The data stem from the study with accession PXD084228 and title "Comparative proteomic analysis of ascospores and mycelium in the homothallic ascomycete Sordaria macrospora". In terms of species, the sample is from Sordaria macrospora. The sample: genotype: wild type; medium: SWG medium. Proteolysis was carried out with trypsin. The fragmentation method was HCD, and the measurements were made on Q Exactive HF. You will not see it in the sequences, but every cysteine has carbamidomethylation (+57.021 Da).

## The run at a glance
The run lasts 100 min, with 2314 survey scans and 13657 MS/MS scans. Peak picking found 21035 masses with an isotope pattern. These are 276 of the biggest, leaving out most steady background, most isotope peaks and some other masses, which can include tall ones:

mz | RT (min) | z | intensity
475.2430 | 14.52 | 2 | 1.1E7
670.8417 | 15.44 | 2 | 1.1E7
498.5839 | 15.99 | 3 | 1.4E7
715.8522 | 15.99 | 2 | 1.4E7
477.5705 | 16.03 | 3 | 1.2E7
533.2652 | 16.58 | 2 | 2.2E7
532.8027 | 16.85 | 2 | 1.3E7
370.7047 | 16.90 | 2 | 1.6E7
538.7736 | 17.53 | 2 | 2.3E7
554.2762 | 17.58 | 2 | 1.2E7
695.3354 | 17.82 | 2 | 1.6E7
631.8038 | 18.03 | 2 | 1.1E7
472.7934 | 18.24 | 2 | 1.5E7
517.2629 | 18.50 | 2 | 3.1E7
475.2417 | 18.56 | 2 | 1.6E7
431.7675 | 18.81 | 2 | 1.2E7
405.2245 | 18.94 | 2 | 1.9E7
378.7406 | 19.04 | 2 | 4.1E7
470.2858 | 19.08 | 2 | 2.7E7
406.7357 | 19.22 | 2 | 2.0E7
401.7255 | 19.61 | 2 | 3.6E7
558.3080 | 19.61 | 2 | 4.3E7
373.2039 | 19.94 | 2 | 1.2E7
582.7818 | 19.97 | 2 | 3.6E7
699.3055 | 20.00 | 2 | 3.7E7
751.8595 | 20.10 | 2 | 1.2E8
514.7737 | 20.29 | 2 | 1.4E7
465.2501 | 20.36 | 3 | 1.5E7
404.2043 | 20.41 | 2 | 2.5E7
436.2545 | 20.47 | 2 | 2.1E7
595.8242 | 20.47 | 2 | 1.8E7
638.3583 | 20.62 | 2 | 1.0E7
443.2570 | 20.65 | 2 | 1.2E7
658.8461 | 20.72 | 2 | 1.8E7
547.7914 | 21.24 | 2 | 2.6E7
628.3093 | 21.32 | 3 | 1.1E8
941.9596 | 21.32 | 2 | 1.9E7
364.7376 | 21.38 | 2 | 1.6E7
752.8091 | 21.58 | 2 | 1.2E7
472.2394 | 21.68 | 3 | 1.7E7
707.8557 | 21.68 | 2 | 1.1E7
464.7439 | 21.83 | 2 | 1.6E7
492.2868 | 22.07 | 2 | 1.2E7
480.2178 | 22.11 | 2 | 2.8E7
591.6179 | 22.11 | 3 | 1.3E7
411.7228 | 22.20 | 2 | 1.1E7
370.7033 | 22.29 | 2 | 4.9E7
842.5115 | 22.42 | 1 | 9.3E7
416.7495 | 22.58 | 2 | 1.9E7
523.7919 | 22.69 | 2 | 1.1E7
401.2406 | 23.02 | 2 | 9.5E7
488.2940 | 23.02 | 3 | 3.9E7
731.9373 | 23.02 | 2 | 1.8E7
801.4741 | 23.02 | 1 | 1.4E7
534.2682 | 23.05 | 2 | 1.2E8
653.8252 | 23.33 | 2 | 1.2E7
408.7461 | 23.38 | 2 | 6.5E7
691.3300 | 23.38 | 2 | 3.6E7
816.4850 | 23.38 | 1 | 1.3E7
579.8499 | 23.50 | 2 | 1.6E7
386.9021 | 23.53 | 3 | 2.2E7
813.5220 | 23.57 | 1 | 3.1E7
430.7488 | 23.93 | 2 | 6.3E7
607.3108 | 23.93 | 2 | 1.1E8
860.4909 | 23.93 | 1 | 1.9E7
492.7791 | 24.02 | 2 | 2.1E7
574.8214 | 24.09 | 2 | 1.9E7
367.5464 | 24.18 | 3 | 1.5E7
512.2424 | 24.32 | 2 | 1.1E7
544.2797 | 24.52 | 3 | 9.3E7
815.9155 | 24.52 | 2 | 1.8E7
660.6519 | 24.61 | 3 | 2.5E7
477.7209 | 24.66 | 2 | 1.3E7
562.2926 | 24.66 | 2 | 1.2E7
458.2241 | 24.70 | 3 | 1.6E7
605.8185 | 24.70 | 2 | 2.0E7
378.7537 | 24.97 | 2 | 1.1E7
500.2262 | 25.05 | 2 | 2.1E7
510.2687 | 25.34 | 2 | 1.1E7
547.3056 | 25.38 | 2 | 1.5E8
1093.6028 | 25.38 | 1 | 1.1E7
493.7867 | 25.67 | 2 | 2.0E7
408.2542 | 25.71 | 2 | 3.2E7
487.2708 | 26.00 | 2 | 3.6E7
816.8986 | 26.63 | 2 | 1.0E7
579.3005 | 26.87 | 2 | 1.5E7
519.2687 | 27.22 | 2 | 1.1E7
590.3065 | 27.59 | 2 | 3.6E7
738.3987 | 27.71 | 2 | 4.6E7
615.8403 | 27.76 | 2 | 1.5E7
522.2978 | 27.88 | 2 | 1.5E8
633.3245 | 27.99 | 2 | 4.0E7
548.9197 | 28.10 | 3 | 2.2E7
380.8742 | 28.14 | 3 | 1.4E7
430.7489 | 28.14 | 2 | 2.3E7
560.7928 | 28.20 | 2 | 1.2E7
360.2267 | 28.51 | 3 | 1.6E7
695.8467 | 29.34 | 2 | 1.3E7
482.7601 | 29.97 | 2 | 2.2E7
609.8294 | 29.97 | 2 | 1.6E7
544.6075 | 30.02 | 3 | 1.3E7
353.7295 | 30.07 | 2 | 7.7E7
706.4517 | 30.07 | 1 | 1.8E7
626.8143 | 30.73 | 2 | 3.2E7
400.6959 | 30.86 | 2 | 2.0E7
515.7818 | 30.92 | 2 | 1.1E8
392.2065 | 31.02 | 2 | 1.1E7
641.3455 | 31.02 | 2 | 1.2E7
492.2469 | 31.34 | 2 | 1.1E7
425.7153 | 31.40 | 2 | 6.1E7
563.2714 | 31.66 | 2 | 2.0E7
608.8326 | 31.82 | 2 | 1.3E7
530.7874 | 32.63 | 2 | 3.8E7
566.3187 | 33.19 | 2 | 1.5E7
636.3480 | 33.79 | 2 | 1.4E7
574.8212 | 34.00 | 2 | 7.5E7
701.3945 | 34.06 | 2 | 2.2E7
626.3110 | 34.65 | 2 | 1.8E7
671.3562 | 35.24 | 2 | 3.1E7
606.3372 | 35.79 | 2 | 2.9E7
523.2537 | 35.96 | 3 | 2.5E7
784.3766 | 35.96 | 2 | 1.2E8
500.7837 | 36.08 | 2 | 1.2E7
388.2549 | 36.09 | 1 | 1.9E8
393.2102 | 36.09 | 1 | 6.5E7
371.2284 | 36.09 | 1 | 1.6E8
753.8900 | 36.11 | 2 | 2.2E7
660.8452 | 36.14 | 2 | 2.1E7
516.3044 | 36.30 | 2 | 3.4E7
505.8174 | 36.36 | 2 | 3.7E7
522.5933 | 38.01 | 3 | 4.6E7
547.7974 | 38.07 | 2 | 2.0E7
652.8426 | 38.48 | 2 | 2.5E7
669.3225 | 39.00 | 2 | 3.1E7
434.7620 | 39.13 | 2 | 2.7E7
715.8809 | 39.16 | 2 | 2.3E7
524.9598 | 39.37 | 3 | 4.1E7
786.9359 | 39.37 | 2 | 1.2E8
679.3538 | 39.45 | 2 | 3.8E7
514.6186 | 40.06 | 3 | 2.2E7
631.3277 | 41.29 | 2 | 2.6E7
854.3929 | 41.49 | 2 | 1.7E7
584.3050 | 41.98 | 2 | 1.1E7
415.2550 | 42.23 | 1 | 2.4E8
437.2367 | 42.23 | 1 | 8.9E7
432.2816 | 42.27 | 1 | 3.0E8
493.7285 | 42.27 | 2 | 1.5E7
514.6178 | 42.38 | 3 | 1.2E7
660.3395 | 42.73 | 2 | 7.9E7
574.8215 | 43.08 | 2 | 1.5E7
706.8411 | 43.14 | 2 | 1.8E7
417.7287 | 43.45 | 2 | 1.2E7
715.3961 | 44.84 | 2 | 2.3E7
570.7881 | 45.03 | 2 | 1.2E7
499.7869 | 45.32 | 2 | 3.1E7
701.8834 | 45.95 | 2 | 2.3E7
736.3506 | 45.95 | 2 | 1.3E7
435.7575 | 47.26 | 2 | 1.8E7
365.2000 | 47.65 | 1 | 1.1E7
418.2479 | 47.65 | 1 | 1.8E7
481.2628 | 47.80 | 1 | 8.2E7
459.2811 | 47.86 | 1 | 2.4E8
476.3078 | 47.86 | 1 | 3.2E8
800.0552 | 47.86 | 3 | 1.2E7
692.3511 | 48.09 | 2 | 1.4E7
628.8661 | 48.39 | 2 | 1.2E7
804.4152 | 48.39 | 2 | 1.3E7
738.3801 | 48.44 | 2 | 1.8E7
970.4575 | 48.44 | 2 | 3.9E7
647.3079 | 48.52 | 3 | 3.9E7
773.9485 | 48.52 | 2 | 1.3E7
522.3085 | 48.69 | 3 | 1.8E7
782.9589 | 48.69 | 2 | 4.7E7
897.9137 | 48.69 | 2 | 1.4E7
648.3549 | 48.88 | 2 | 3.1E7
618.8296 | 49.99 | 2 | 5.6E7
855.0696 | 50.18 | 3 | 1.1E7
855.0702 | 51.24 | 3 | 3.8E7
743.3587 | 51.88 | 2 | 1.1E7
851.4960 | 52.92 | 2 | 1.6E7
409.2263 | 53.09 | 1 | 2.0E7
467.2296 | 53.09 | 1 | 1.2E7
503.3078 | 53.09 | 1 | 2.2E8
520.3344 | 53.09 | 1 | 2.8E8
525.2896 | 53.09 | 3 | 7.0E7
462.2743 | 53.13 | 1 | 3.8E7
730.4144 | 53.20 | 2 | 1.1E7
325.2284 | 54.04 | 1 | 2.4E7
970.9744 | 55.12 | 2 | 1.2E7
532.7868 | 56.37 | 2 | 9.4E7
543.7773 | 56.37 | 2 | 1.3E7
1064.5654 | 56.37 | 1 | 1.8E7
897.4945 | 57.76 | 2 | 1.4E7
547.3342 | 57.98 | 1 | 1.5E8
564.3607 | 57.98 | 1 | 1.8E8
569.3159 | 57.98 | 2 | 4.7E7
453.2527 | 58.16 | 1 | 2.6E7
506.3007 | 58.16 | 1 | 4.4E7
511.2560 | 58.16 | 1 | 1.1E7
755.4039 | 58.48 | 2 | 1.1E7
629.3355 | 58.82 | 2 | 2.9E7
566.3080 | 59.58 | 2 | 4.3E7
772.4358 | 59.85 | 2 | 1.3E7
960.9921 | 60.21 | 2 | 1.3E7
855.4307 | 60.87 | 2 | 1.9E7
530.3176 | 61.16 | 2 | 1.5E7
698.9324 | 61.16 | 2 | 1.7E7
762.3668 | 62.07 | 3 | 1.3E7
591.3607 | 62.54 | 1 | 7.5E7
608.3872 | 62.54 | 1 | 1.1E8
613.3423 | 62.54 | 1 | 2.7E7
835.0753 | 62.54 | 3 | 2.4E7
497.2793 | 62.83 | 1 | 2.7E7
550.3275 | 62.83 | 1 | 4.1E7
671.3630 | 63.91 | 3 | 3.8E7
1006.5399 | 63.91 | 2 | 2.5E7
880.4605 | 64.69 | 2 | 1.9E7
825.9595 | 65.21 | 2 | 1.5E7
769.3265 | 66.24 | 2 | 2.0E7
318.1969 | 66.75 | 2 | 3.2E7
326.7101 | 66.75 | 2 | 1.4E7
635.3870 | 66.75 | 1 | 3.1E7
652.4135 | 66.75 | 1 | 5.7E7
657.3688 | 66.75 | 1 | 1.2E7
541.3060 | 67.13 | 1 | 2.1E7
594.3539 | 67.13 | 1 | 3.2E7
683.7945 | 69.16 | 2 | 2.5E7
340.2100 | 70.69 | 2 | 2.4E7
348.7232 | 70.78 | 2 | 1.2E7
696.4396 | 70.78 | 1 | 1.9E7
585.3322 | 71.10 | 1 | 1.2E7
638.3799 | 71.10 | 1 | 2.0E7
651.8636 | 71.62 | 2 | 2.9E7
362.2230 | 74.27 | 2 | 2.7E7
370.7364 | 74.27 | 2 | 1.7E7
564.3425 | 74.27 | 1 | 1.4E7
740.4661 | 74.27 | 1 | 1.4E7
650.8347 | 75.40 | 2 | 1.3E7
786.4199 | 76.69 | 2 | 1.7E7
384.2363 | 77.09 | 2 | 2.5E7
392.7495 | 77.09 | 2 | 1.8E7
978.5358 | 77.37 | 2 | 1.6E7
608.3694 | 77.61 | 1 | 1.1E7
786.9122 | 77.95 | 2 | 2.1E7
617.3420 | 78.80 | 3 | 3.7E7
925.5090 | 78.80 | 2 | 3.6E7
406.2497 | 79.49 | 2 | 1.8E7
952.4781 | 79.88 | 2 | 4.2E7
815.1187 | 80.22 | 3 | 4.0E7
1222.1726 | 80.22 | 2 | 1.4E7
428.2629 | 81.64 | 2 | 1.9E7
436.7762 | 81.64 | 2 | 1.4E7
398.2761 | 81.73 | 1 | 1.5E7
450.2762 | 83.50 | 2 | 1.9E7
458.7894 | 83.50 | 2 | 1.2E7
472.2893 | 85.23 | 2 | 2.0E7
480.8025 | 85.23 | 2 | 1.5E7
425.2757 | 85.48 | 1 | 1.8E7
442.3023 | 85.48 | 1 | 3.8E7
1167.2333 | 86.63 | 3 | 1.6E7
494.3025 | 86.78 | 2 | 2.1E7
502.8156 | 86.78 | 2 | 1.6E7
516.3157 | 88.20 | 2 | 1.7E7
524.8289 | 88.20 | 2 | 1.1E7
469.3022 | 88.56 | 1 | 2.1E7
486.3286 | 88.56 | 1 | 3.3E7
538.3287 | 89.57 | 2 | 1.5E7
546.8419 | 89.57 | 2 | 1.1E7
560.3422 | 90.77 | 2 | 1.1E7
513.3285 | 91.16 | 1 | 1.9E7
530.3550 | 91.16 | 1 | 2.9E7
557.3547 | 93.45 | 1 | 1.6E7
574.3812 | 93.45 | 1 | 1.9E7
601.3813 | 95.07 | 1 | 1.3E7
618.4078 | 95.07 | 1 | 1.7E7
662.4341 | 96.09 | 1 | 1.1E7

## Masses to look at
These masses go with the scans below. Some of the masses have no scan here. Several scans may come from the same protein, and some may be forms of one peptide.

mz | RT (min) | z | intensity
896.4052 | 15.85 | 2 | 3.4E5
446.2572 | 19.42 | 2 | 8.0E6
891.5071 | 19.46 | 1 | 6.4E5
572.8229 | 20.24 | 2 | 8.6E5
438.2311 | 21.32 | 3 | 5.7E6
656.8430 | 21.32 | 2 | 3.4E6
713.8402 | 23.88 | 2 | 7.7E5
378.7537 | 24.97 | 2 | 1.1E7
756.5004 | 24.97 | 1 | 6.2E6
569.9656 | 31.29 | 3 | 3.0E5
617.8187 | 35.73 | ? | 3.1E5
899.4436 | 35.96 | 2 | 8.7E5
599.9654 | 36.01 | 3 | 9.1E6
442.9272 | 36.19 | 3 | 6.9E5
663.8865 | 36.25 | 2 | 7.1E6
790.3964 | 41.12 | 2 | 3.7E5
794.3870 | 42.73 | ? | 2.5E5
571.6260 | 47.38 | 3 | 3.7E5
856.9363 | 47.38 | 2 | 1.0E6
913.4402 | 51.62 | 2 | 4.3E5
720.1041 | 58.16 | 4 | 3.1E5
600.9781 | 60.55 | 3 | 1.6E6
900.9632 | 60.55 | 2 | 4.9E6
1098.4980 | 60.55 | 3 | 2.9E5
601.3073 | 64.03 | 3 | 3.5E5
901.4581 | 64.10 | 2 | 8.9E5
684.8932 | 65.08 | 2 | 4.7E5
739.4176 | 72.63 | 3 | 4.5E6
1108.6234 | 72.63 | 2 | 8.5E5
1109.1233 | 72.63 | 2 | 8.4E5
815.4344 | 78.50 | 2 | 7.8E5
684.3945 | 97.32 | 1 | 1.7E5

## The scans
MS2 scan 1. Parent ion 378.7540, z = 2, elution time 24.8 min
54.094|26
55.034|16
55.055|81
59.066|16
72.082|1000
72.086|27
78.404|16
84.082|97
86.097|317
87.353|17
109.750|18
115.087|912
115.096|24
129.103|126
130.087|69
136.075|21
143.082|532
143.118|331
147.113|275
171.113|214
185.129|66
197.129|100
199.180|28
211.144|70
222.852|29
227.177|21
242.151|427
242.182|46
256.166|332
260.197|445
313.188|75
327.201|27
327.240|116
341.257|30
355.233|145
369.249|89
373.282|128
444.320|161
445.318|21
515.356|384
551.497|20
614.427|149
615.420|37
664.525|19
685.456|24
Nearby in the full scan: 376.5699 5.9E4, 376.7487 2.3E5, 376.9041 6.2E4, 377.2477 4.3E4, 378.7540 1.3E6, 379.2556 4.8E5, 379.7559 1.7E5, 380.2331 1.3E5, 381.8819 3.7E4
Candidate peptides:
* AAVAALLK (very strong)
Assignments: 72.082 is imm. V, 84.082 is imm. K-NH3, 86.097 is imm. L/I, 115.087 is a2, 129.103 is y1-H2O, 130.087 is y1-NH3, 143.082 is b2, 143.118 is int. AV-CO, 147.113 is y1, 171.113 is int. AV, 185.129 is int. AL, 199.180 is int. LL-CO, 227.177 is int. LL, 242.151 is b3, 256.166 is int. AAL, 260.197 is y2, 313.188 is b4, 355.233 is int. VAAL, 369.249 is int. AALL, 373.282 is y3, 444.320 is y4, 515.356 is y5, 614.427 is y6, 685.456 is y7

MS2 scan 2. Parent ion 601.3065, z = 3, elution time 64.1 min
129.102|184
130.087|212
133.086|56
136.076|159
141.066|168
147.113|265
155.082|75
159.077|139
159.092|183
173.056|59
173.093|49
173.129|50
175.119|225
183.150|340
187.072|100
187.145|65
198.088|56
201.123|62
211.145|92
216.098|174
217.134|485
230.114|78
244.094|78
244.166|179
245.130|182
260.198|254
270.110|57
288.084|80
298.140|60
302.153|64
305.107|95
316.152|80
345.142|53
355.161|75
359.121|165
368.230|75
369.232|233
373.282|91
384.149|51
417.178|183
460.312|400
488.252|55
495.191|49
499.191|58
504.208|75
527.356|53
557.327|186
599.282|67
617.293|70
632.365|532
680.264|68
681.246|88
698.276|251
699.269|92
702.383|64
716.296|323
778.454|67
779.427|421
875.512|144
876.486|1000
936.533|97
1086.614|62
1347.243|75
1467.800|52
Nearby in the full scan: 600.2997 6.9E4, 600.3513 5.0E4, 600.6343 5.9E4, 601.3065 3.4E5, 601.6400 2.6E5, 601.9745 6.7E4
Candidate peptides:
* ADGDAQTGPLPFGN(+0.98)SLLK (very strong)
Assignments: 129.102 is y1-H2O, 130.087 is y1-NH3, 147.113 is y1, 155.082 is int. GP, 159.077 is a2, 173.056 is int. DG, 173.129 is int. SL-CO, 183.150 is int. PL-CO, 187.072 is b2, 187.145 is y3++, 201.123 is int. SL, 211.145 is int. PL, 216.098 is a3, 217.134 is int. PF-CO, 230.114 is int. QT, 244.094 is b3, 245.130 is int. PF, 260.198 is y2, 288.084 is int. DGD, 298.140 is int. N(+0.98)SL-H2O, 302.153 is int. PFG, 316.152 is int. N(+0.98)SL, 359.121 is b4, 373.282 is y3, 417.178 is int. PFGN(+0.98), 460.312 is y4, 504.208 is int. PFGN(+0.98)S, 557.327 is y5-H2O, 617.293 is int. PFGN(+0.98)SL, 632.365 is y6, 698.276 is b8-H2O, 779.427 is y7, 876.486 is y8, 1086.614 is y10

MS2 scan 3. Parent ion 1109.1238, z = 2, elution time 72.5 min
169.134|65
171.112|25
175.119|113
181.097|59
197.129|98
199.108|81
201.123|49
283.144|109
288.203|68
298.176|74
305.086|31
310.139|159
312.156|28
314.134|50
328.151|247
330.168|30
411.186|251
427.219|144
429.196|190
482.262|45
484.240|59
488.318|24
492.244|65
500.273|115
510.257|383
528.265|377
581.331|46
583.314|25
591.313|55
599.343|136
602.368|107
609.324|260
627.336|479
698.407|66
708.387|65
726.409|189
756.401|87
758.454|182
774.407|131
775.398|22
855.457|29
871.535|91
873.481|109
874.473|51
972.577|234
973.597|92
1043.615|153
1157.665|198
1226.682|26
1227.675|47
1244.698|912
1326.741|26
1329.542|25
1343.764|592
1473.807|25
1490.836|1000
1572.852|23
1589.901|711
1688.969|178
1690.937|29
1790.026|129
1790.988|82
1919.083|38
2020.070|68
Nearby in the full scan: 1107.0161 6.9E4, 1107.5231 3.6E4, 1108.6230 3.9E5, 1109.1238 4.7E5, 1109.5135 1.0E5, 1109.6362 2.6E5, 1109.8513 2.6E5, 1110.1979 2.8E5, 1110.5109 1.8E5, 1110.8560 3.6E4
Candidate peptides:
* VPTETVVFVSNATLGVNTVLR selected as M+1 (very strong)
Assignments: 169.134 is a2, 171.112 is int. LG, 175.119 is y1, 181.097 is int. PT-H2O, 197.129 is b2, 199.108 is int. PT, 201.123 is int. TV, 288.203 is y2, 298.176 is b3, 310.139 is int. PTE-H2O, 312.156 is int. ETV-H2O, 328.151 is int. PTE, 330.168 is int. ETV, 427.219 is b4, 429.196 is int. PTET, 488.318 is y4, 500.273 is a5, 510.257 is b5-H2O, 528.265 is b5, 599.343 is a6, 602.368 is y5, 609.324 is b6-H2O, 627.336 is b6, 698.407 is a7, 708.387 is b7-H2O, 726.409 is b7, 758.454 is y7, 855.457 is b8-H2O, 871.535 is y8, 873.481 is b8, 972.577 is y9, 1043.615 is y10, 1157.665 is y11, 1226.682 is y12-H2O, 1227.675 is y12-NH3, 1244.698 is y12, 1326.741 is y13-NH3, 1343.764 is y13, 1473.807 is y14-NH3, 1490.836 is y14, 1572.852 is y15-NH3, 1589.901 is y15, 1688.969 is y16, 1790.026 is y17, 1919.083 is y18

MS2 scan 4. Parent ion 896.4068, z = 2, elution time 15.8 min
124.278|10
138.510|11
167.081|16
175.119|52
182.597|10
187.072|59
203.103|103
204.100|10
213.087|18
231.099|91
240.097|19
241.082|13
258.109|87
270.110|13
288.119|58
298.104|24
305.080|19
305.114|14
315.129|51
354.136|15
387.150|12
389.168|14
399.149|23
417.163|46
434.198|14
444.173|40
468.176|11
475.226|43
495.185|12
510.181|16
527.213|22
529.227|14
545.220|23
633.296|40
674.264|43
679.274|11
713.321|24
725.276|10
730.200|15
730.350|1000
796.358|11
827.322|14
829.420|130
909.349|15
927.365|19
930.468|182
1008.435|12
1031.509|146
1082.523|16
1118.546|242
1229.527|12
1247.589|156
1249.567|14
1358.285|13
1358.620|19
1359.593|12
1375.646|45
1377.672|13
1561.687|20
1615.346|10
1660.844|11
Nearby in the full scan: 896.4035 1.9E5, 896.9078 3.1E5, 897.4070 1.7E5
Candidate peptides:
* TEGEQESTTVPSAGGGER (very strong)
Assignments: 175.119 is y1, 187.072 is int. EG, 203.103 is a2, 213.087 is b2-H2O, 231.099 is b2, 240.097 is int. EQ-H2O, 258.109 is int. EQ, 270.110 is b3-H2O, 288.119 is b3, 315.129 is int. GEQ, 387.150 is int. EQE, 389.168 is a4, 399.149 is b4-H2O, 417.163 is b4, 444.173 is int. EGEQ, 475.226 is y5, 527.213 is b5-H2O, 545.220 is b5, 633.296 is y7, 674.264 is b6, 713.321 is y8-NH3, 730.350 is y8, 829.420 is y9, 930.468 is y10, 1031.509 is y11, 1118.546 is y12, 1229.527 is b12-NH3, 1247.589 is y13, 1358.620 is y14-NH3, 1375.646 is y14

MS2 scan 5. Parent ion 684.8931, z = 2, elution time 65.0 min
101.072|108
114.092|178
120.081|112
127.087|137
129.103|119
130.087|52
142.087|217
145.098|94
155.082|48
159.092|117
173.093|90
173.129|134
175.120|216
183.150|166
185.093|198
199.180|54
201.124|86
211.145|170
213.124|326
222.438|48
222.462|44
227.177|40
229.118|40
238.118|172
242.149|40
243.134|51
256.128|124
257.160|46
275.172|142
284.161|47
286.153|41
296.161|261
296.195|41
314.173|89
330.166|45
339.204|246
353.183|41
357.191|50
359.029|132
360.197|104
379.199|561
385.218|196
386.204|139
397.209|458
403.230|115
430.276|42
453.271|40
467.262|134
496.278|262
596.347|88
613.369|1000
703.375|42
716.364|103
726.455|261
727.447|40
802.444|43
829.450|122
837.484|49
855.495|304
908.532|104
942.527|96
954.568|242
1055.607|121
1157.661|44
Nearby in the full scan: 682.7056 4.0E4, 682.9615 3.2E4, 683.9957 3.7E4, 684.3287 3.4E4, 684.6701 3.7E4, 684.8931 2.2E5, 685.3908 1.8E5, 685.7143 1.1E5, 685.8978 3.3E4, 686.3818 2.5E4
Candidate peptides:
* (+42.01)-VATTVELPLQQK (very strong)
Assignments: 101.072 is imm. Q, 114.092 is a1, 129.103 is y1-H2O, 130.087 is y1-NH3, 142.087 is b1, 145.098 is int. AT-CO, 155.082 is int. AT-H2O, 173.093 is int. AT, 173.129 is int. TV-CO, 183.150 is int. LP-CO, 201.124 is int. TV, 211.145 is int. LP, 213.124 is b2, 229.118 is int. VE, 242.149 is int. LQ, 243.134 is int. EL, 257.160 is y2-H2O, 275.172 is y2, 296.161 is b3-H2O, 314.173 is b3, 330.166 is int. TVE, 339.204 is int. PLQ, 385.218 is y3-H2O, 386.204 is y3-NH3, 397.209 is b4-H2O, 403.230 is y3, 453.271 is int. ELPL, 467.262 is int. PLQQ, 496.278 is b5-H2O, 596.347 is y5-NH3, 613.369 is y5, 726.455 is y6, 837.484 is y7-H2O, 855.495 is y7, 954.568 is y8, 1055.607 is y9

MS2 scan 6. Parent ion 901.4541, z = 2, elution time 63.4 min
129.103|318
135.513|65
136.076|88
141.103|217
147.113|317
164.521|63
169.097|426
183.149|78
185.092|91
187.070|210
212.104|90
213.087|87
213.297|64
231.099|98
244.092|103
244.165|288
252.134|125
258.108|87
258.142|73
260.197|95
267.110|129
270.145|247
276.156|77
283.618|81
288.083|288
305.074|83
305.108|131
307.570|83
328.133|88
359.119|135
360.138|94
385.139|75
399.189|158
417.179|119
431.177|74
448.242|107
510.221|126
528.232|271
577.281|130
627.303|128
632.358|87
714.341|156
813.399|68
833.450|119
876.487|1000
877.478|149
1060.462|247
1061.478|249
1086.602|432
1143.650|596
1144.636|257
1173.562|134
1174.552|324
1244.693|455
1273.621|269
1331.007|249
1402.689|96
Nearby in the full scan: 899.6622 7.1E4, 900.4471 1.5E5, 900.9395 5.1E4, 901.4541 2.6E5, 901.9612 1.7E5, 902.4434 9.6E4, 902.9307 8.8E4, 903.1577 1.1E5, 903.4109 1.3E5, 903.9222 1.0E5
The same neutral mass as scan 2, in a different charge state. Recurring here: scan 2's b2, b3, b4, y1, y2, y6, y8 and y10.
Candidate peptides:
* ADGDAQTGPLPFGN(+0.98)SLLK (strong)
Assignments: 129.103 is y1-H2O, 147.113 is y1, 187.070 is b2, 244.092 is b3, 260.197 is y2, 288.083 is int. DGD, 359.119 is b4, 417.179 is int. PFGN(+0.98), 632.358 is y6, 876.487 is y8, 1086.602 is y10, 1143.650 is y11, 1244.693 is y12

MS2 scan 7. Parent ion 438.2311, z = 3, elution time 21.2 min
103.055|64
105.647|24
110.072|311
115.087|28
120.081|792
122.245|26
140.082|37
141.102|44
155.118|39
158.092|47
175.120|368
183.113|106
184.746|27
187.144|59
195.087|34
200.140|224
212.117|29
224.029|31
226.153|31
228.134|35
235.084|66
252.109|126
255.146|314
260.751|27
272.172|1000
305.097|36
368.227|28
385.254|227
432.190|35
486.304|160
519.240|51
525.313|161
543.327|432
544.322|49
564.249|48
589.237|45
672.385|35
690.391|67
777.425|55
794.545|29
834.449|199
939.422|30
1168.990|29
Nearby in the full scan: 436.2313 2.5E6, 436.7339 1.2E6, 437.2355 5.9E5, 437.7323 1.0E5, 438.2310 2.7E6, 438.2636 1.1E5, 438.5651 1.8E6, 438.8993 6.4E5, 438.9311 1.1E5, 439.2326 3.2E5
Candidate peptides:
* NLNHGSFGTIPR (very strong)
Assignments: 110.072 is imm. H, 120.081 is imm. F, 158.092 is y1-NH3, 175.120 is y1, 195.087 is int. HG, 200.140 is a2, 228.134 is b2, 252.109 is int. NH, 255.146 is y2-NH3, 272.172 is y2, 368.227 is y3-NH3, 385.254 is y3, 486.304 is y4, 519.240 is b5-NH3, 525.313 is y5-H2O, 543.327 is y5, 672.385 is y6-H2O, 690.391 is y6, 777.425 is y7, 834.449 is y8

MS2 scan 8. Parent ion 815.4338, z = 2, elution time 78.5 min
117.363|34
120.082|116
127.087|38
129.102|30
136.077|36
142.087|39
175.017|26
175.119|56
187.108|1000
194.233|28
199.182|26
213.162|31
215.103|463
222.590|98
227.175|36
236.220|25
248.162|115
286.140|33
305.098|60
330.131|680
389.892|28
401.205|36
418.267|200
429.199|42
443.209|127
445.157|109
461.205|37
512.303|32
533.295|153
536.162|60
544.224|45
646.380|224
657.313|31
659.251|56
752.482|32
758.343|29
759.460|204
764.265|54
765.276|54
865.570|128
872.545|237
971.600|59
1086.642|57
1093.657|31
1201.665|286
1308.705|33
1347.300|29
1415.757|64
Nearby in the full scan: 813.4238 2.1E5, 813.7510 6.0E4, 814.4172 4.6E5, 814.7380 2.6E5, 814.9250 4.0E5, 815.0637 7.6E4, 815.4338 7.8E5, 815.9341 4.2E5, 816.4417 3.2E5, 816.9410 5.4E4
Candidate peptides:
* DVDVDDVLIIDGLTK (very strong)
Assignments: 129.102 is y1-H2O, 187.108 is a2, 199.182 is int. LI-CO, 213.162 is int. VL, 215.103 is b2, 227.175 is int. LI, 248.162 is y2, 286.140 is int. IDG, 330.131 is b3, 401.205 is a4, 418.267 is y4, 429.199 is b4, 445.157 is int. DVDD, 533.295 is y5, 544.224 is b5, 646.380 is y6, 659.251 is b6, 759.460 is y7, 872.545 is y8, 971.600 is y9, 1086.642 is y10, 1201.665 is y11, 1415.757 is y13

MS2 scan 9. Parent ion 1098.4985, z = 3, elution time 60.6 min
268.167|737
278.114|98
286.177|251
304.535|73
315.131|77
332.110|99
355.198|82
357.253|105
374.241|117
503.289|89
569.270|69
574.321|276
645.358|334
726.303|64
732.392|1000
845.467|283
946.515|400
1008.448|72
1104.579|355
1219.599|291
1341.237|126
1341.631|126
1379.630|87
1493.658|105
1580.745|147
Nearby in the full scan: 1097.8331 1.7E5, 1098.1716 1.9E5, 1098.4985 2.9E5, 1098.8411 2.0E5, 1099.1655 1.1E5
Candidate peptides:
* ATLVSDEFYSGYNYTSNCDGTTISAAENIK selected as M+2 (moderate)
* ATLVSDEFYSGYN(+0.98)YTSNCDGTTISAAENIK selected as M+1 (very weak)
The 1 Da shift has two readings: isotope or deamidation.
Assignments under the best match: 268.167 is b3-H2O, 278.114 is int. YN, 286.177 is b3, 315.131 is int. AEN, 332.110 is int. SDE, 374.241 is y3, 503.289 is y4, 574.321 is y5, 645.358 is y6, 732.392 is y7, 845.467 is y8, 946.515 is y9, 1008.448 is b9-H2O, 1104.579 is y11, 1219.599 is y12, 1379.630 is y13, 1580.745 is y15

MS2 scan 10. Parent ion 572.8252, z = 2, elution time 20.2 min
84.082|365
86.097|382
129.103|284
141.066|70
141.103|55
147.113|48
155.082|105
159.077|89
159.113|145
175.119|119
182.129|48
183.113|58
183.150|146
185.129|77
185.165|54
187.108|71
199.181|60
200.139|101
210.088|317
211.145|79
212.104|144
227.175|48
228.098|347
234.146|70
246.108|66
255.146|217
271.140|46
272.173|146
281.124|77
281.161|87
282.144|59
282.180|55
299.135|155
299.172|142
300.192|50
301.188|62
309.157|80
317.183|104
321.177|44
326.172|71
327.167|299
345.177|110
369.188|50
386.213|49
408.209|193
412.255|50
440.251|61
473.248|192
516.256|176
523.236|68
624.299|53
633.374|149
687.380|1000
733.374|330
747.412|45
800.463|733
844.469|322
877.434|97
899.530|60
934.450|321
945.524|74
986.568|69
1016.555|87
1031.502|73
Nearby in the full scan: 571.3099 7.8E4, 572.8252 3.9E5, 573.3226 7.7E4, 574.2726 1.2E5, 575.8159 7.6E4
Candidate peptides:
* GTSVIITSNPR (very strong)
Assignments: 86.097 is imm. L/I, 141.066 is b2-H2O, 159.077 is b2, 159.113 is int. SV-CO, 175.119 is y1, 187.108 is int. SV, 199.181 is int. II-CO, 212.104 is int. NP, 227.175 is int. II, 228.098 is b3-H2O, 246.108 is b3, 255.146 is y2-NH3, 272.173 is y2, 281.124 is int. SNP-H2O, 282.180 is int. SVI-H2O, 299.135 is int. SNP, 300.192 is int. SVI, 317.183 is a4, 327.167 is b4-H2O, 345.177 is b4, 369.188 is y3-NH3, 386.213 is y3, 440.251 is b5-H2O, 473.248 is y4, 687.380 is y6, 800.463 is y7, 899.530 is y8, 986.568 is y9

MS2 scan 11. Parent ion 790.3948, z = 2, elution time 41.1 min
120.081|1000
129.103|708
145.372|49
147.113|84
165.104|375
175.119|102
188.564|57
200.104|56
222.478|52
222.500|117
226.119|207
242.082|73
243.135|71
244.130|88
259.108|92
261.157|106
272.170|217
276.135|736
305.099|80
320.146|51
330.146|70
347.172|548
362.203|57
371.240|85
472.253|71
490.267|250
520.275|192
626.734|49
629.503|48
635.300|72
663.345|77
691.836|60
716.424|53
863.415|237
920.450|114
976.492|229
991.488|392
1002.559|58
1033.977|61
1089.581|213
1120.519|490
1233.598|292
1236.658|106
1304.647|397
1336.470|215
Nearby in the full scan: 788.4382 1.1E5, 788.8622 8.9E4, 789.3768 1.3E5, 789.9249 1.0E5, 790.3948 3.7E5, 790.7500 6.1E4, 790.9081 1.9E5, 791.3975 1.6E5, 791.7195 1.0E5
Candidate peptides:
* FQALEAEGAYEVPR (very strong)
Assignments: 120.081 is imm. F, 175.119 is y1, 200.104 is int. QA, 243.135 is int. LE, 259.108 is b2-NH3, 272.170 is y2, 276.135 is b2, 330.146 is b3-NH3, 347.172 is b3, 371.240 is y3, 663.345 is y5, 920.450 is y8, 991.488 is y9, 1120.519 is y10, 1304.647 is y12
Probably co-isolated: VDKFLIDLDGTTNK (2+), giving 147.113 is y1, 261.157 is y2, 362.203 is y3, 490.267 is b4, 520.275 is y5, 635.300 is y6, 863.415 is y8, 976.492 is y9, 1089.581 is y10

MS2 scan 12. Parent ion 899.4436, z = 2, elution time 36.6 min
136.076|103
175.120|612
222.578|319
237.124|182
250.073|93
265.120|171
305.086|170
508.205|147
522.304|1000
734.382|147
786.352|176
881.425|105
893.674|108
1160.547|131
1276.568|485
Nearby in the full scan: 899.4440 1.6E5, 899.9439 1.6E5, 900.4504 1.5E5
Candidate peptides:
* TYQDLAESRPDSFIR (strong)
Assignments: 136.076 is imm. Y, 175.120 is y1, 237.124 is a2, 265.120 is b2, 508.205 is b4, 522.304 is y4, 734.382 is y6, 1160.547 is y10-NH3, 1276.568 is b11

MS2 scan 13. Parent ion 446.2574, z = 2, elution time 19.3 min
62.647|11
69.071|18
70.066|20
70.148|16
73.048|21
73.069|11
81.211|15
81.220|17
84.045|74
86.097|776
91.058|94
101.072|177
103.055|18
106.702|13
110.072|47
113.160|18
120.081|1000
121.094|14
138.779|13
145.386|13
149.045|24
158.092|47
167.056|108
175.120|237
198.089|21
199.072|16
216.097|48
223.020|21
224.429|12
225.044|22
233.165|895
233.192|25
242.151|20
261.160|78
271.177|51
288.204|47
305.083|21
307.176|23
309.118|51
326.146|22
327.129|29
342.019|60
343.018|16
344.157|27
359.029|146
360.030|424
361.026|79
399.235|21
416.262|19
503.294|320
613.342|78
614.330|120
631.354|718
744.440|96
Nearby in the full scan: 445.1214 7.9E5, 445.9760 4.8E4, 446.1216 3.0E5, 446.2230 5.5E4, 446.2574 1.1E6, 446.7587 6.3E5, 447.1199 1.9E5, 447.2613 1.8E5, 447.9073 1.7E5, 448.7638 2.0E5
Candidate peptides:
* FIQSQLR (very strong)
Assignments: 84.045 is imm. Q-NH3, 86.097 is imm. L/I, 101.072 is imm. Q, 120.081 is imm. F, 158.092 is y1-NH3, 175.120 is y1, 198.089 is int. QS-H2O, 216.097 is int. QS, 233.165 is a2, 242.151 is int. IQ, 261.160 is b2, 271.177 is y2-NH3, 288.204 is y2, 307.176 is y5-H2O++, 326.146 is int. QSQ-H2O, 344.157 is int. QSQ, 399.235 is y3-NH3, 416.262 is y3, 503.294 is y4, 613.342 is y5-H2O, 614.330 is y5-NH3, 631.354 is y5, 744.440 is y6

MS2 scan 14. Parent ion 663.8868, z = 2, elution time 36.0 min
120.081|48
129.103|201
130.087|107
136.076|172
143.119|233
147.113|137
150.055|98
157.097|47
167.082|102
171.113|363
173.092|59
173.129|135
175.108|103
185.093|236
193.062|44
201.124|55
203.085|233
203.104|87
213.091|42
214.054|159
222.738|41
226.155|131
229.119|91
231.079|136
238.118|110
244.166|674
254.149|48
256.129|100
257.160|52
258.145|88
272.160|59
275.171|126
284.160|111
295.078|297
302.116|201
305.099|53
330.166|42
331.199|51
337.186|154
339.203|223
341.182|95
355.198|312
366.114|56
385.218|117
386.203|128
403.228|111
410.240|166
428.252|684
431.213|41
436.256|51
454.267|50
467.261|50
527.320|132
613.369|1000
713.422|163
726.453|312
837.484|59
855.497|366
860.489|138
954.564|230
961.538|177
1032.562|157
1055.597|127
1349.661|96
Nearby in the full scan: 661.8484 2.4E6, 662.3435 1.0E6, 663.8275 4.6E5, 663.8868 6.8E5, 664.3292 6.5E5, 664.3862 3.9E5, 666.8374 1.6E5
Compared with scan 5, the neutral mass is about 42.01 Da lighter. Recurring here: scan 5's y2, y3, y5, y6, y7 and y8. Moved by the same mass: scan 5's b2 to 171.113, b3 to 272.160.
Candidate peptides:
* VATTVELPLQQK (very strong)
Assignments: 129.103 is y1-H2O, 130.087 is y1-NH3, 143.119 is a2, 147.113 is y1, 171.113 is b2, 173.092 is int. AT, 173.129 is int. TV-CO, 175.108 is int. TT-CO, 185.093 is int. TT-H2O, 201.124 is int. TV, 203.104 is int. TT, 229.119 is int. VE, 244.166 is a3, 254.149 is b3-H2O, 257.160 is y2-H2O, 258.145 is y2-NH3, 272.160 is b3, 275.171 is y2, 330.166 is int. TVE, 339.203 is int. PLQ, 355.198 is b4-H2O, 385.218 is y3-H2O, 386.203 is y3-NH3, 403.228 is y3, 428.252 is y7++, 431.213 is int. TTVE, 454.267 is b5-H2O, 467.261 is int. PLQQ, 613.369 is y5, 726.453 is y6, 837.484 is y7-H2O, 855.497 is y7, 954.564 is y8
Probably co-isolated: M(+15.99)M(+15.99)ATFSVVPSPK (2+), giving 295.078 is b2, 331.199 is y3, 366.114 is b3, 527.320 is y5, 713.422 is y7, 860.489 is y8, 961.538 is y9

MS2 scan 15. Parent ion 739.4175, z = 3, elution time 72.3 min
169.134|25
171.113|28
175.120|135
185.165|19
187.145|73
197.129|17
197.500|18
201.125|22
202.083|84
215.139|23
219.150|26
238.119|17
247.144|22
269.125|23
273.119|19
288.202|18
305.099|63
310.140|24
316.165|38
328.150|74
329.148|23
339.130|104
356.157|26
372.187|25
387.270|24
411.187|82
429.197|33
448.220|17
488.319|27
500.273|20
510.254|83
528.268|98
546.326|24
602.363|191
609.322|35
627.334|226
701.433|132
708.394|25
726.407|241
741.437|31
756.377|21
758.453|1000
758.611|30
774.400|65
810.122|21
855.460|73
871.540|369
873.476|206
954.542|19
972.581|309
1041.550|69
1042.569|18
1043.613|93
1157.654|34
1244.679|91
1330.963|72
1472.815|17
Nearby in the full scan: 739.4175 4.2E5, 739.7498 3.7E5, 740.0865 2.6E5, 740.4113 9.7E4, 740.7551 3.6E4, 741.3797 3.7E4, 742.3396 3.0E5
Candidate peptides:
* VPTETVVFVSNATLGVNTVLR (very strong)
Assignments: 169.134 is a2, 171.113 is int. LG, 175.120 is y1, 187.145 is int. TL-CO, 197.129 is b2, 201.125 is int. TV, 202.083 is int. SN, 215.139 is int. TL, 219.150 is int. VF-CO, 247.144 is int. VF, 273.119 is int. SNA, 288.202 is y2, 310.140 is int. PTE-H2O, 328.150 is int. PTE, 372.187 is int. VSNA, 387.270 is y3, 429.197 is int. PTET, 448.220 is int. FVSN, 488.319 is y4, 500.273 is a5, 510.254 is b5-H2O, 528.268 is b5, 602.363 is y5, 609.322 is b6-H2O, 627.334 is b6, 701.433 is y6, 708.394 is b7-H2O, 726.407 is b7, 741.437 is y7-NH3, 758.453 is y7, 855.460 is b8-H2O, 871.540 is y8, 873.476 is b8, 954.542 is b9-H2O, 972.581 is y9, 1041.550 is b10-H2O, 1043.613 is y10, 1157.654 is y11, 1244.679 is y12, 1472.815 is y14-H2O

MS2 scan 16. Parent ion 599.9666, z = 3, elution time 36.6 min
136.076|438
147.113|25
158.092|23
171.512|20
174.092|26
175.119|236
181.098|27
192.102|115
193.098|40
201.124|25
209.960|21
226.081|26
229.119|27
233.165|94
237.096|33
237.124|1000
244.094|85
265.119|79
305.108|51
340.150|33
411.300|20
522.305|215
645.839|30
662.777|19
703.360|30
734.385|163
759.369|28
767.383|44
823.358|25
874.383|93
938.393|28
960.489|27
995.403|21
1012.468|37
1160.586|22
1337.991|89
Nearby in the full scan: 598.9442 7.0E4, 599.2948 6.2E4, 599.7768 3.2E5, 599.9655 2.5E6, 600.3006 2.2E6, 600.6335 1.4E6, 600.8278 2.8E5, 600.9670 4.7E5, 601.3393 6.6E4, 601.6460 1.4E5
The same neutral mass as scan 12, at another charge and at about the same time. Shared peaks include scan 12's b2, y1, y4 and y6.
Candidate peptides:
* TYQDLAESRPDSFIR (strong)
Assignments: 136.076 is imm. Y, 158.092 is y1-NH3, 175.119 is y1, 201.124 is int. DL-CO, 229.119 is int. DL, 237.124 is a2, 244.094 is int. QD, 265.119 is b2, 522.305 is y4, 645.839 is y11++, 703.360 is y12++, 734.385 is y6, 767.383 is y13++, 960.489 is y8-NH3

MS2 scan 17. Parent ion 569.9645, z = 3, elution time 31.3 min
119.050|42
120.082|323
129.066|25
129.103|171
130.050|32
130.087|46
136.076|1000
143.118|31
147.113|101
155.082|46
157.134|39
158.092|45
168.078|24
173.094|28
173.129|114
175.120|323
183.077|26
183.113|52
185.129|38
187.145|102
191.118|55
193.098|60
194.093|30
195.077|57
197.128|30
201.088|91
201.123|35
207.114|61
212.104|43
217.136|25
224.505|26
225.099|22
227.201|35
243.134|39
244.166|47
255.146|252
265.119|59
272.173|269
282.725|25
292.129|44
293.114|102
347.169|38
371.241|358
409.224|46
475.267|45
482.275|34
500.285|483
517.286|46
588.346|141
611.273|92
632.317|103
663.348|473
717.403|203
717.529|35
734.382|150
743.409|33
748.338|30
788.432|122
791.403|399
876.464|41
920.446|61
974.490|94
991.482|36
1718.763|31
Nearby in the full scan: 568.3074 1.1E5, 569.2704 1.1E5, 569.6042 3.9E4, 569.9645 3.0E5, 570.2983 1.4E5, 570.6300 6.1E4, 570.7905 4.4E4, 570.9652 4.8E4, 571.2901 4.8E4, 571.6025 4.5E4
Against scan 11, this peptide measures about 128.10 Da heavier. Shared peaks include scan 11's y1, y2, y3, y5, y8 and y9. Moved by the same mass: scan 11's b3 to 475.267 (b4 here).
Candidate peptides:
* KFQALEAEGAYEVPR (very strong)
Assignments: 120.082 is imm. F, 129.066 is int. GA, 136.076 is imm. Y, 157.134 is int. AL-CO, 158.092 is y1-NH3, 173.094 is int. EA-CO, 175.120 is y1, 183.077 is int. EA-H2O, 185.129 is int. AL, 197.128 is int. VP, 201.088 is int. EA, 243.134 is int. LE, 255.146 is y2-NH3, 265.119 is int. YE-CO, 272.173 is y2, 292.129 is int. GAY, 293.114 is int. YE, 347.169 is int. FQA, 371.241 is y3, 475.267 is b4, 482.275 is y4-H2O, 500.285 is y4, 588.346 is b5, 663.348 is y5, 717.403 is b6, 734.382 is y6, 788.432 is b7, 791.403 is y7, 920.446 is y8, 974.490 is b9, 991.482 is y9

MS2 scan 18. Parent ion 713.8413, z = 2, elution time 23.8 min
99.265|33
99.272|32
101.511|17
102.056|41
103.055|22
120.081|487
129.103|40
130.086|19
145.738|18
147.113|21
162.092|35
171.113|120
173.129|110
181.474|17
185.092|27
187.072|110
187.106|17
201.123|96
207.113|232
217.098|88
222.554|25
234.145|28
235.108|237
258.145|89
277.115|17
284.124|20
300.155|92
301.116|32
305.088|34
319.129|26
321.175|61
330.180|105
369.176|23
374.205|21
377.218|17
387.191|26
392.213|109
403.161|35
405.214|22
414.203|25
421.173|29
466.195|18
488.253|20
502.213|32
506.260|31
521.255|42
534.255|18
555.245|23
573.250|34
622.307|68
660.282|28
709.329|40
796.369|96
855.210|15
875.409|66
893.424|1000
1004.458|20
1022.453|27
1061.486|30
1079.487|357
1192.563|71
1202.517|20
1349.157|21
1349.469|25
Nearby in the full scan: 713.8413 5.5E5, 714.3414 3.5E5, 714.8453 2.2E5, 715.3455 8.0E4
Candidate peptides:
* FSIGEPSSTEASSK (very strong)
Assignments: 102.056 is imm. E, 120.081 is imm. F, 129.103 is y1-H2O, 130.086 is y1-NH3, 147.113 is y1, 171.113 is int. IG, 173.129 is int. SI-CO, 185.092 is int. PS, 187.072 is int. GE, 201.123 is int. SI, 207.113 is a2, 217.098 is b2-H2O, 234.145 is y2, 235.108 is b2, 258.145 is int. SIG, 284.124 is int. GEP, 300.155 is int. IGE, 321.175 is y3, 330.180 is b3-H2O, 374.205 is y4-H2O, 377.218 is a4, 392.213 is y4, 405.214 is b4, 502.213 is int. PSSTE, 506.260 is a5, 521.255 is y5, 534.255 is b5, 573.250 is int. PSSTEA, 622.307 is y6, 709.329 is y7, 796.369 is y8, 875.409 is y9-H2O, 893.424 is y9, 1004.458 is y10-H2O, 1022.453 is y10, 1061.486 is y11-H2O, 1079.487 is y11, 1192.563 is y12

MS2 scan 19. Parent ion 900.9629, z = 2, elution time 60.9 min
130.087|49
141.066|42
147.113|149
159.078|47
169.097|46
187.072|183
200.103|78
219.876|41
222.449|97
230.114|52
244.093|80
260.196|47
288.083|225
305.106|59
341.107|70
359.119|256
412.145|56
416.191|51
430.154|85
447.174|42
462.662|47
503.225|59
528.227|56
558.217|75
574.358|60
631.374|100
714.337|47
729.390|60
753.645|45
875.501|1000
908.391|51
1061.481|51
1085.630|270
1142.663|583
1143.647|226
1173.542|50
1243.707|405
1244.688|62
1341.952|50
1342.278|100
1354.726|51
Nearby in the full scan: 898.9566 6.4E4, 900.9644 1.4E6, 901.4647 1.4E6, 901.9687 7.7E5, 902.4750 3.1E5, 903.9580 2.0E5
Compared with scan 6, the neutral mass is about 0.98 Da lighter. The peaks in common include scan 6's b2, b3, b4, y1 and y2. Moved by the same mass: scan 6's y6 to 631.374, y8 to 875.501, y10 to 1085.630, y11 to 1142.663, y12 to 1243.707.
Candidate peptides:
* ADGDAQTGPLPFGNSLLK (very strong)
Assignments: 130.087 is y1-NH3, 147.113 is y1, 159.078 is a2, 187.072 is b2, 200.103 is int. AQ, 230.114 is int. QT, 244.093 is b3, 260.196 is y2, 288.083 is int. DGD, 341.107 is b4-H2O, 359.119 is b4, 412.145 is b5-H2O, 416.191 is int. PFGN, 430.154 is b5, 503.225 is int. PFGNS, 558.217 is b6, 574.358 is y5, 631.374 is y6, 875.501 is y8, 1085.630 is y10, 1142.663 is y11, 1243.707 is y12, 1354.726 is y13-NH3

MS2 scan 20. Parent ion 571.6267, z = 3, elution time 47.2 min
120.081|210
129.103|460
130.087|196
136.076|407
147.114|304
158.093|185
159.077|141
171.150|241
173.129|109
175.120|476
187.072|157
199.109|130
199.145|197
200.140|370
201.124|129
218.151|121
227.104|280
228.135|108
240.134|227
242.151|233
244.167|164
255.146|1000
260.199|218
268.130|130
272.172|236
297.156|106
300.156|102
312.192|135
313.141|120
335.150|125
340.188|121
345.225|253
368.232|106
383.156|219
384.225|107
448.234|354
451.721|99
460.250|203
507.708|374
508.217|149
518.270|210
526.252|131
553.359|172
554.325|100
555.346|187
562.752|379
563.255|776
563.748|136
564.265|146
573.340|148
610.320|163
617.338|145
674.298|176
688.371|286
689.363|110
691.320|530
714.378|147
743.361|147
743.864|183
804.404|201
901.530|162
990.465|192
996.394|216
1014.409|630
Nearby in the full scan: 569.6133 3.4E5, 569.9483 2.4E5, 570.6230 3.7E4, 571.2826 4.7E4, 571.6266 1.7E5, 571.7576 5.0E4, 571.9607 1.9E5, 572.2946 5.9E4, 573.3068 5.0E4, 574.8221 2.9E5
Candidate peptides:
* VVANPELGEIQDLCR (very strong)
Assignments: 158.093 is y1-NH3, 171.150 is a2, 175.120 is y1, 199.145 is b2, 300.156 is int. ELG, 335.150 is y2, 340.188 is int. PEL, 384.225 is b4, 448.234 is y3, 526.252 is int. PELGE, 610.320 is b6, 674.298 is y5-NH3, 691.320 is y5, 804.404 is y6, 990.465 is y8

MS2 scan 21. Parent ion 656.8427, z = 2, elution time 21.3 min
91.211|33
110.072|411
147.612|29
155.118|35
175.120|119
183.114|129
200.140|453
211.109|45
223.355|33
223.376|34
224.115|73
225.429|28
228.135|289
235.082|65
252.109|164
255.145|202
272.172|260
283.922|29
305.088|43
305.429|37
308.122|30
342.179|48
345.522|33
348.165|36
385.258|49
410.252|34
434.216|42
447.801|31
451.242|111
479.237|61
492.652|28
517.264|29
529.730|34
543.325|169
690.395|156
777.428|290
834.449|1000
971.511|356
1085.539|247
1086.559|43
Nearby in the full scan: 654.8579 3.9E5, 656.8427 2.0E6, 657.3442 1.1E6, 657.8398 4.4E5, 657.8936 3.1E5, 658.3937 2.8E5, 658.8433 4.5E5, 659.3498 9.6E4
The same neutral mass as scan 7, at another charge and at about the same time. The peaks in common include scan 7's b2, y1, y2, y3, y5, y6, y7 and y8.
Candidate peptides:
* NLNHGSFGTIPR (very strong)
Assignments: 110.072 is imm. H, 175.120 is y1, 200.140 is a2, 211.109 is b2-NH3, 224.115 is int. NH-CO, 228.135 is b2, 252.109 is int. NH, 255.145 is y2-NH3, 272.172 is y2, 342.179 is b3, 385.258 is y3, 451.242 is a4, 479.237 is b4, 543.325 is y5, 690.395 is y6, 777.428 is y7, 834.449 is y8, 971.511 is y9, 1085.539 is y10

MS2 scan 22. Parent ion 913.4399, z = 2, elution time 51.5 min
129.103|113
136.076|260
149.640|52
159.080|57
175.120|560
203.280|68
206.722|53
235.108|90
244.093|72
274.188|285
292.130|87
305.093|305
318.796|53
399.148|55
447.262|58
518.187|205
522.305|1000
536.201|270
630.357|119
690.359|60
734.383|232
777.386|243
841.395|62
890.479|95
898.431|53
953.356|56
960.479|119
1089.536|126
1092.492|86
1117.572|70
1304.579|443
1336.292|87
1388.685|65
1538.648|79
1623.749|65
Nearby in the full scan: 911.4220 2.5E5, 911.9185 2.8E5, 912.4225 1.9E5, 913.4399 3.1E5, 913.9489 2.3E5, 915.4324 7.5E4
Candidate peptides:
* (+27.99)-TYQDLAESRPDSFIR (very weak)
Assignments: 136.076 is imm. Y, 175.120 is y1, 235.108 is int. SF, 244.093 is int. QD, 292.130 is int. YQ, 518.187 is b4-H2O, 522.305 is y4, 536.201 is b4, 734.383 is y6, 890.479 is y7, 960.479 is y8-NH3, 1089.536 is y9-NH3, 1092.492 is b9, 1304.579 is b11, 1388.685 is y12-NH3

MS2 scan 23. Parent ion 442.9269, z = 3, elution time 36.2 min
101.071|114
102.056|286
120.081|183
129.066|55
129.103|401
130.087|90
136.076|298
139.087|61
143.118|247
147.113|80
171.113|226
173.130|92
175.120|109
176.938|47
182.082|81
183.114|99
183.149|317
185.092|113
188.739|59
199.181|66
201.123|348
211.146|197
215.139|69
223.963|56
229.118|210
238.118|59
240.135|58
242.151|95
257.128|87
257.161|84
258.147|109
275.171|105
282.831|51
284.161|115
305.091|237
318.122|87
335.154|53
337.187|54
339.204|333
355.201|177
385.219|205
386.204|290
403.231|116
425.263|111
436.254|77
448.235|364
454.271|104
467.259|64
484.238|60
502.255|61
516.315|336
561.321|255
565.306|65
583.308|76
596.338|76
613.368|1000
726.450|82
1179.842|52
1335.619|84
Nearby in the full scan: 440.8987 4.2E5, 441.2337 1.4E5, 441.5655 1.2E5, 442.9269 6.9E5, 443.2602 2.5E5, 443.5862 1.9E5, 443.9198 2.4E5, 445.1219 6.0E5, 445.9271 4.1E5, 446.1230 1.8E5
The same neutral mass as scan 14, in a different charge state and at about the same time. Recurring here: scan 14's b2, y1, y2, y3, y5 and y6.
Candidate peptides:
* VATTVELPLQQK (very strong)
Assignments: 101.071 is imm. Q, 102.056 is imm. E, 129.103 is y1-H2O, 130.087 is y1-NH3, 143.118 is a2, 147.113 is y1, 171.113 is b2, 257.161 is y2-H2O, 258.147 is y2-NH3, 275.171 is y2, 339.204 is int. PLQ, 355.201 is b4-H2O, 385.219 is y3-H2O, 386.204 is y3-NH3, 403.231 is y3, 454.271 is b5-H2O, 467.259 is int. PLQQ, 516.315 is y4, 583.308 is b6-H2O, 596.338 is y5-NH3, 613.368 is y5, 726.450 is y6

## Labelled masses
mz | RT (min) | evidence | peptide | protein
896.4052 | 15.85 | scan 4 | TEGEQESTTVPSAGGGER | Aminotransferase class I/classII large domain-containing protein (A0A8S8ZL35)
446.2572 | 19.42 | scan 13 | FIQSQLR | Aminotransferase class V domain-containing protein (A0A8S8ZNT8)
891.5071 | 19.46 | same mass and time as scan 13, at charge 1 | FIQSQLR | Aminotransferase class V domain-containing protein (A0A8S8ZNT8)
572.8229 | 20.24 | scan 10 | GTSVIITSNPR | Aminotransferase class I/classII large domain-containing protein (A0A8S8ZL35)
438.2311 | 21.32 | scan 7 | NLNHGSFGTIPR | Aminotransferase class V domain-containing protein (A0A8S8ZNT8)
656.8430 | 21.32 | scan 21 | NLNHGSFGTIPR | Aminotransferase class V domain-containing protein (A0A8S8ZNT8)
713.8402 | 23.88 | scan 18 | FSIGEPSSTEASSK | Aminotransferase class I/classII large domain-containing protein (A0A8S8ZL35)
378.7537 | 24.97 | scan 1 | AAVAALLK | Aminotransferase class V domain-containing protein (A0A8S8ZNT8)
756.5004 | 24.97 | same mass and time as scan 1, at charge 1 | AAVAALLK | Aminotransferase class V domain-containing protein (A0A8S8ZNT8)
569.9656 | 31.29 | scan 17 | KFQALEAEGAYEVPR | Aminotransferase class I/classII large domain-containing protein (A0A8S8ZL35)
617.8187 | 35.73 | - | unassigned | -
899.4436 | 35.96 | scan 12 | TYQDLAESRPDSFIR | Aminotransferase class V domain-containing protein (A0A8S8ZNT8)
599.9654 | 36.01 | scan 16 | TYQDLAESRPDSFIR | Aminotransferase class V domain-containing protein (A0A8S8ZNT8)
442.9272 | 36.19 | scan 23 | VATTVELPLQQK | Aminotransferase class V domain-containing protein (A0A8S8ZNT8)
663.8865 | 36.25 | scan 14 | VATTVELPLQQK | Aminotransferase class V domain-containing protein (A0A8S8ZNT8)
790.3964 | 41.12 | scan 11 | FQALEAEGAYEVPR | Aminotransferase class I/classII large domain-containing protein (A0A8S8ZL35)
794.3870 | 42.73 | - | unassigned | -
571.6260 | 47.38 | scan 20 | VVANPELGEIQDLCR | Aminotransferase class I/classII large domain-containing protein (A0A8S8ZL35)
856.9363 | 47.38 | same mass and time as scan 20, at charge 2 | VVANPELGEIQDLCR | Aminotransferase class I/classII large domain-containing protein (A0A8S8ZL35)
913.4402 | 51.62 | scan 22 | (+27.99)-TYQDLAESRPDSFIR (only a guess) | Aminotransferase class V domain-containing protein (A0A8S8ZNT8), if the peptide is right
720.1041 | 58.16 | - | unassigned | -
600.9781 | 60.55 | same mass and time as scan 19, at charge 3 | ADGDAQTGPLPFGNSLLK | Aminotransferase class V domain-containing protein (A0A8S8ZNT8)
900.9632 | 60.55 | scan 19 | ADGDAQTGPLPFGNSLLK | Aminotransferase class V domain-containing protein (A0A8S8ZNT8)
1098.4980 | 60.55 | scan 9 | ATLVSDEFYSGYNYTSNCDGTTISAAENIK selected as M+2 (uncertain) | Aminotransferase class I/classII large domain-containing protein (A0A8S8ZL35)
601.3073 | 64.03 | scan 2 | ADGDAQTGPLPFGN(+0.98)SLLK | Aminotransferase class V domain-containing protein (A0A8S8ZNT8)
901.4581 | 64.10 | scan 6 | ADGDAQTGPLPFGN(+0.98)SLLK | Aminotransferase class V domain-containing protein (A0A8S8ZNT8)
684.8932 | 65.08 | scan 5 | (+42.01)-VATTVELPLQQK | Aminotransferase class V domain-containing protein (A0A8S8ZNT8)
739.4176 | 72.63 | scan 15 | VPTETVVFVSNATLGVNTVLR | Aminotransferase class V domain-containing protein (A0A8S8ZNT8)
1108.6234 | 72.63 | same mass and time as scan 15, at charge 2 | VPTETVVFVSNATLGVNTVLR | Aminotransferase class V domain-containing protein (A0A8S8ZNT8)
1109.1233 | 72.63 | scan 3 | VPTETVVFVSNATLGVNTVLR selected as M+1 | Aminotransferase class V domain-containing protein (A0A8S8ZNT8)
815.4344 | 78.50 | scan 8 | DVDVDDVLIIDGLTK | Aminotransferase class I/classII large domain-containing protein (A0A8S8ZL35)
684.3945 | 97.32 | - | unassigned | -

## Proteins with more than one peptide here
- Scans 1, 2, 3, 5, 6, 7, 12, 13, 14, 15, 16, 19, 21 and 23: 7 peptides of Aminotransferase class V domain-containing protein (SMACR_07302, A0A8S8ZNT8). These scans cover residues 2-31, 41-74 and 86-114 of its 470 residues. Scan 22 may belong here too.
- Scans 4, 8, 9, 10, 11, 17, 18 and 20: 8 peptides of Aminotransferase class I/classII large domain-containing protein (SMACR_07234, A0A8S8ZL35). These scans cover residues 34-47, 229-239, 245-259, 262-306, 472-486 and 493-510 of its 519 residues.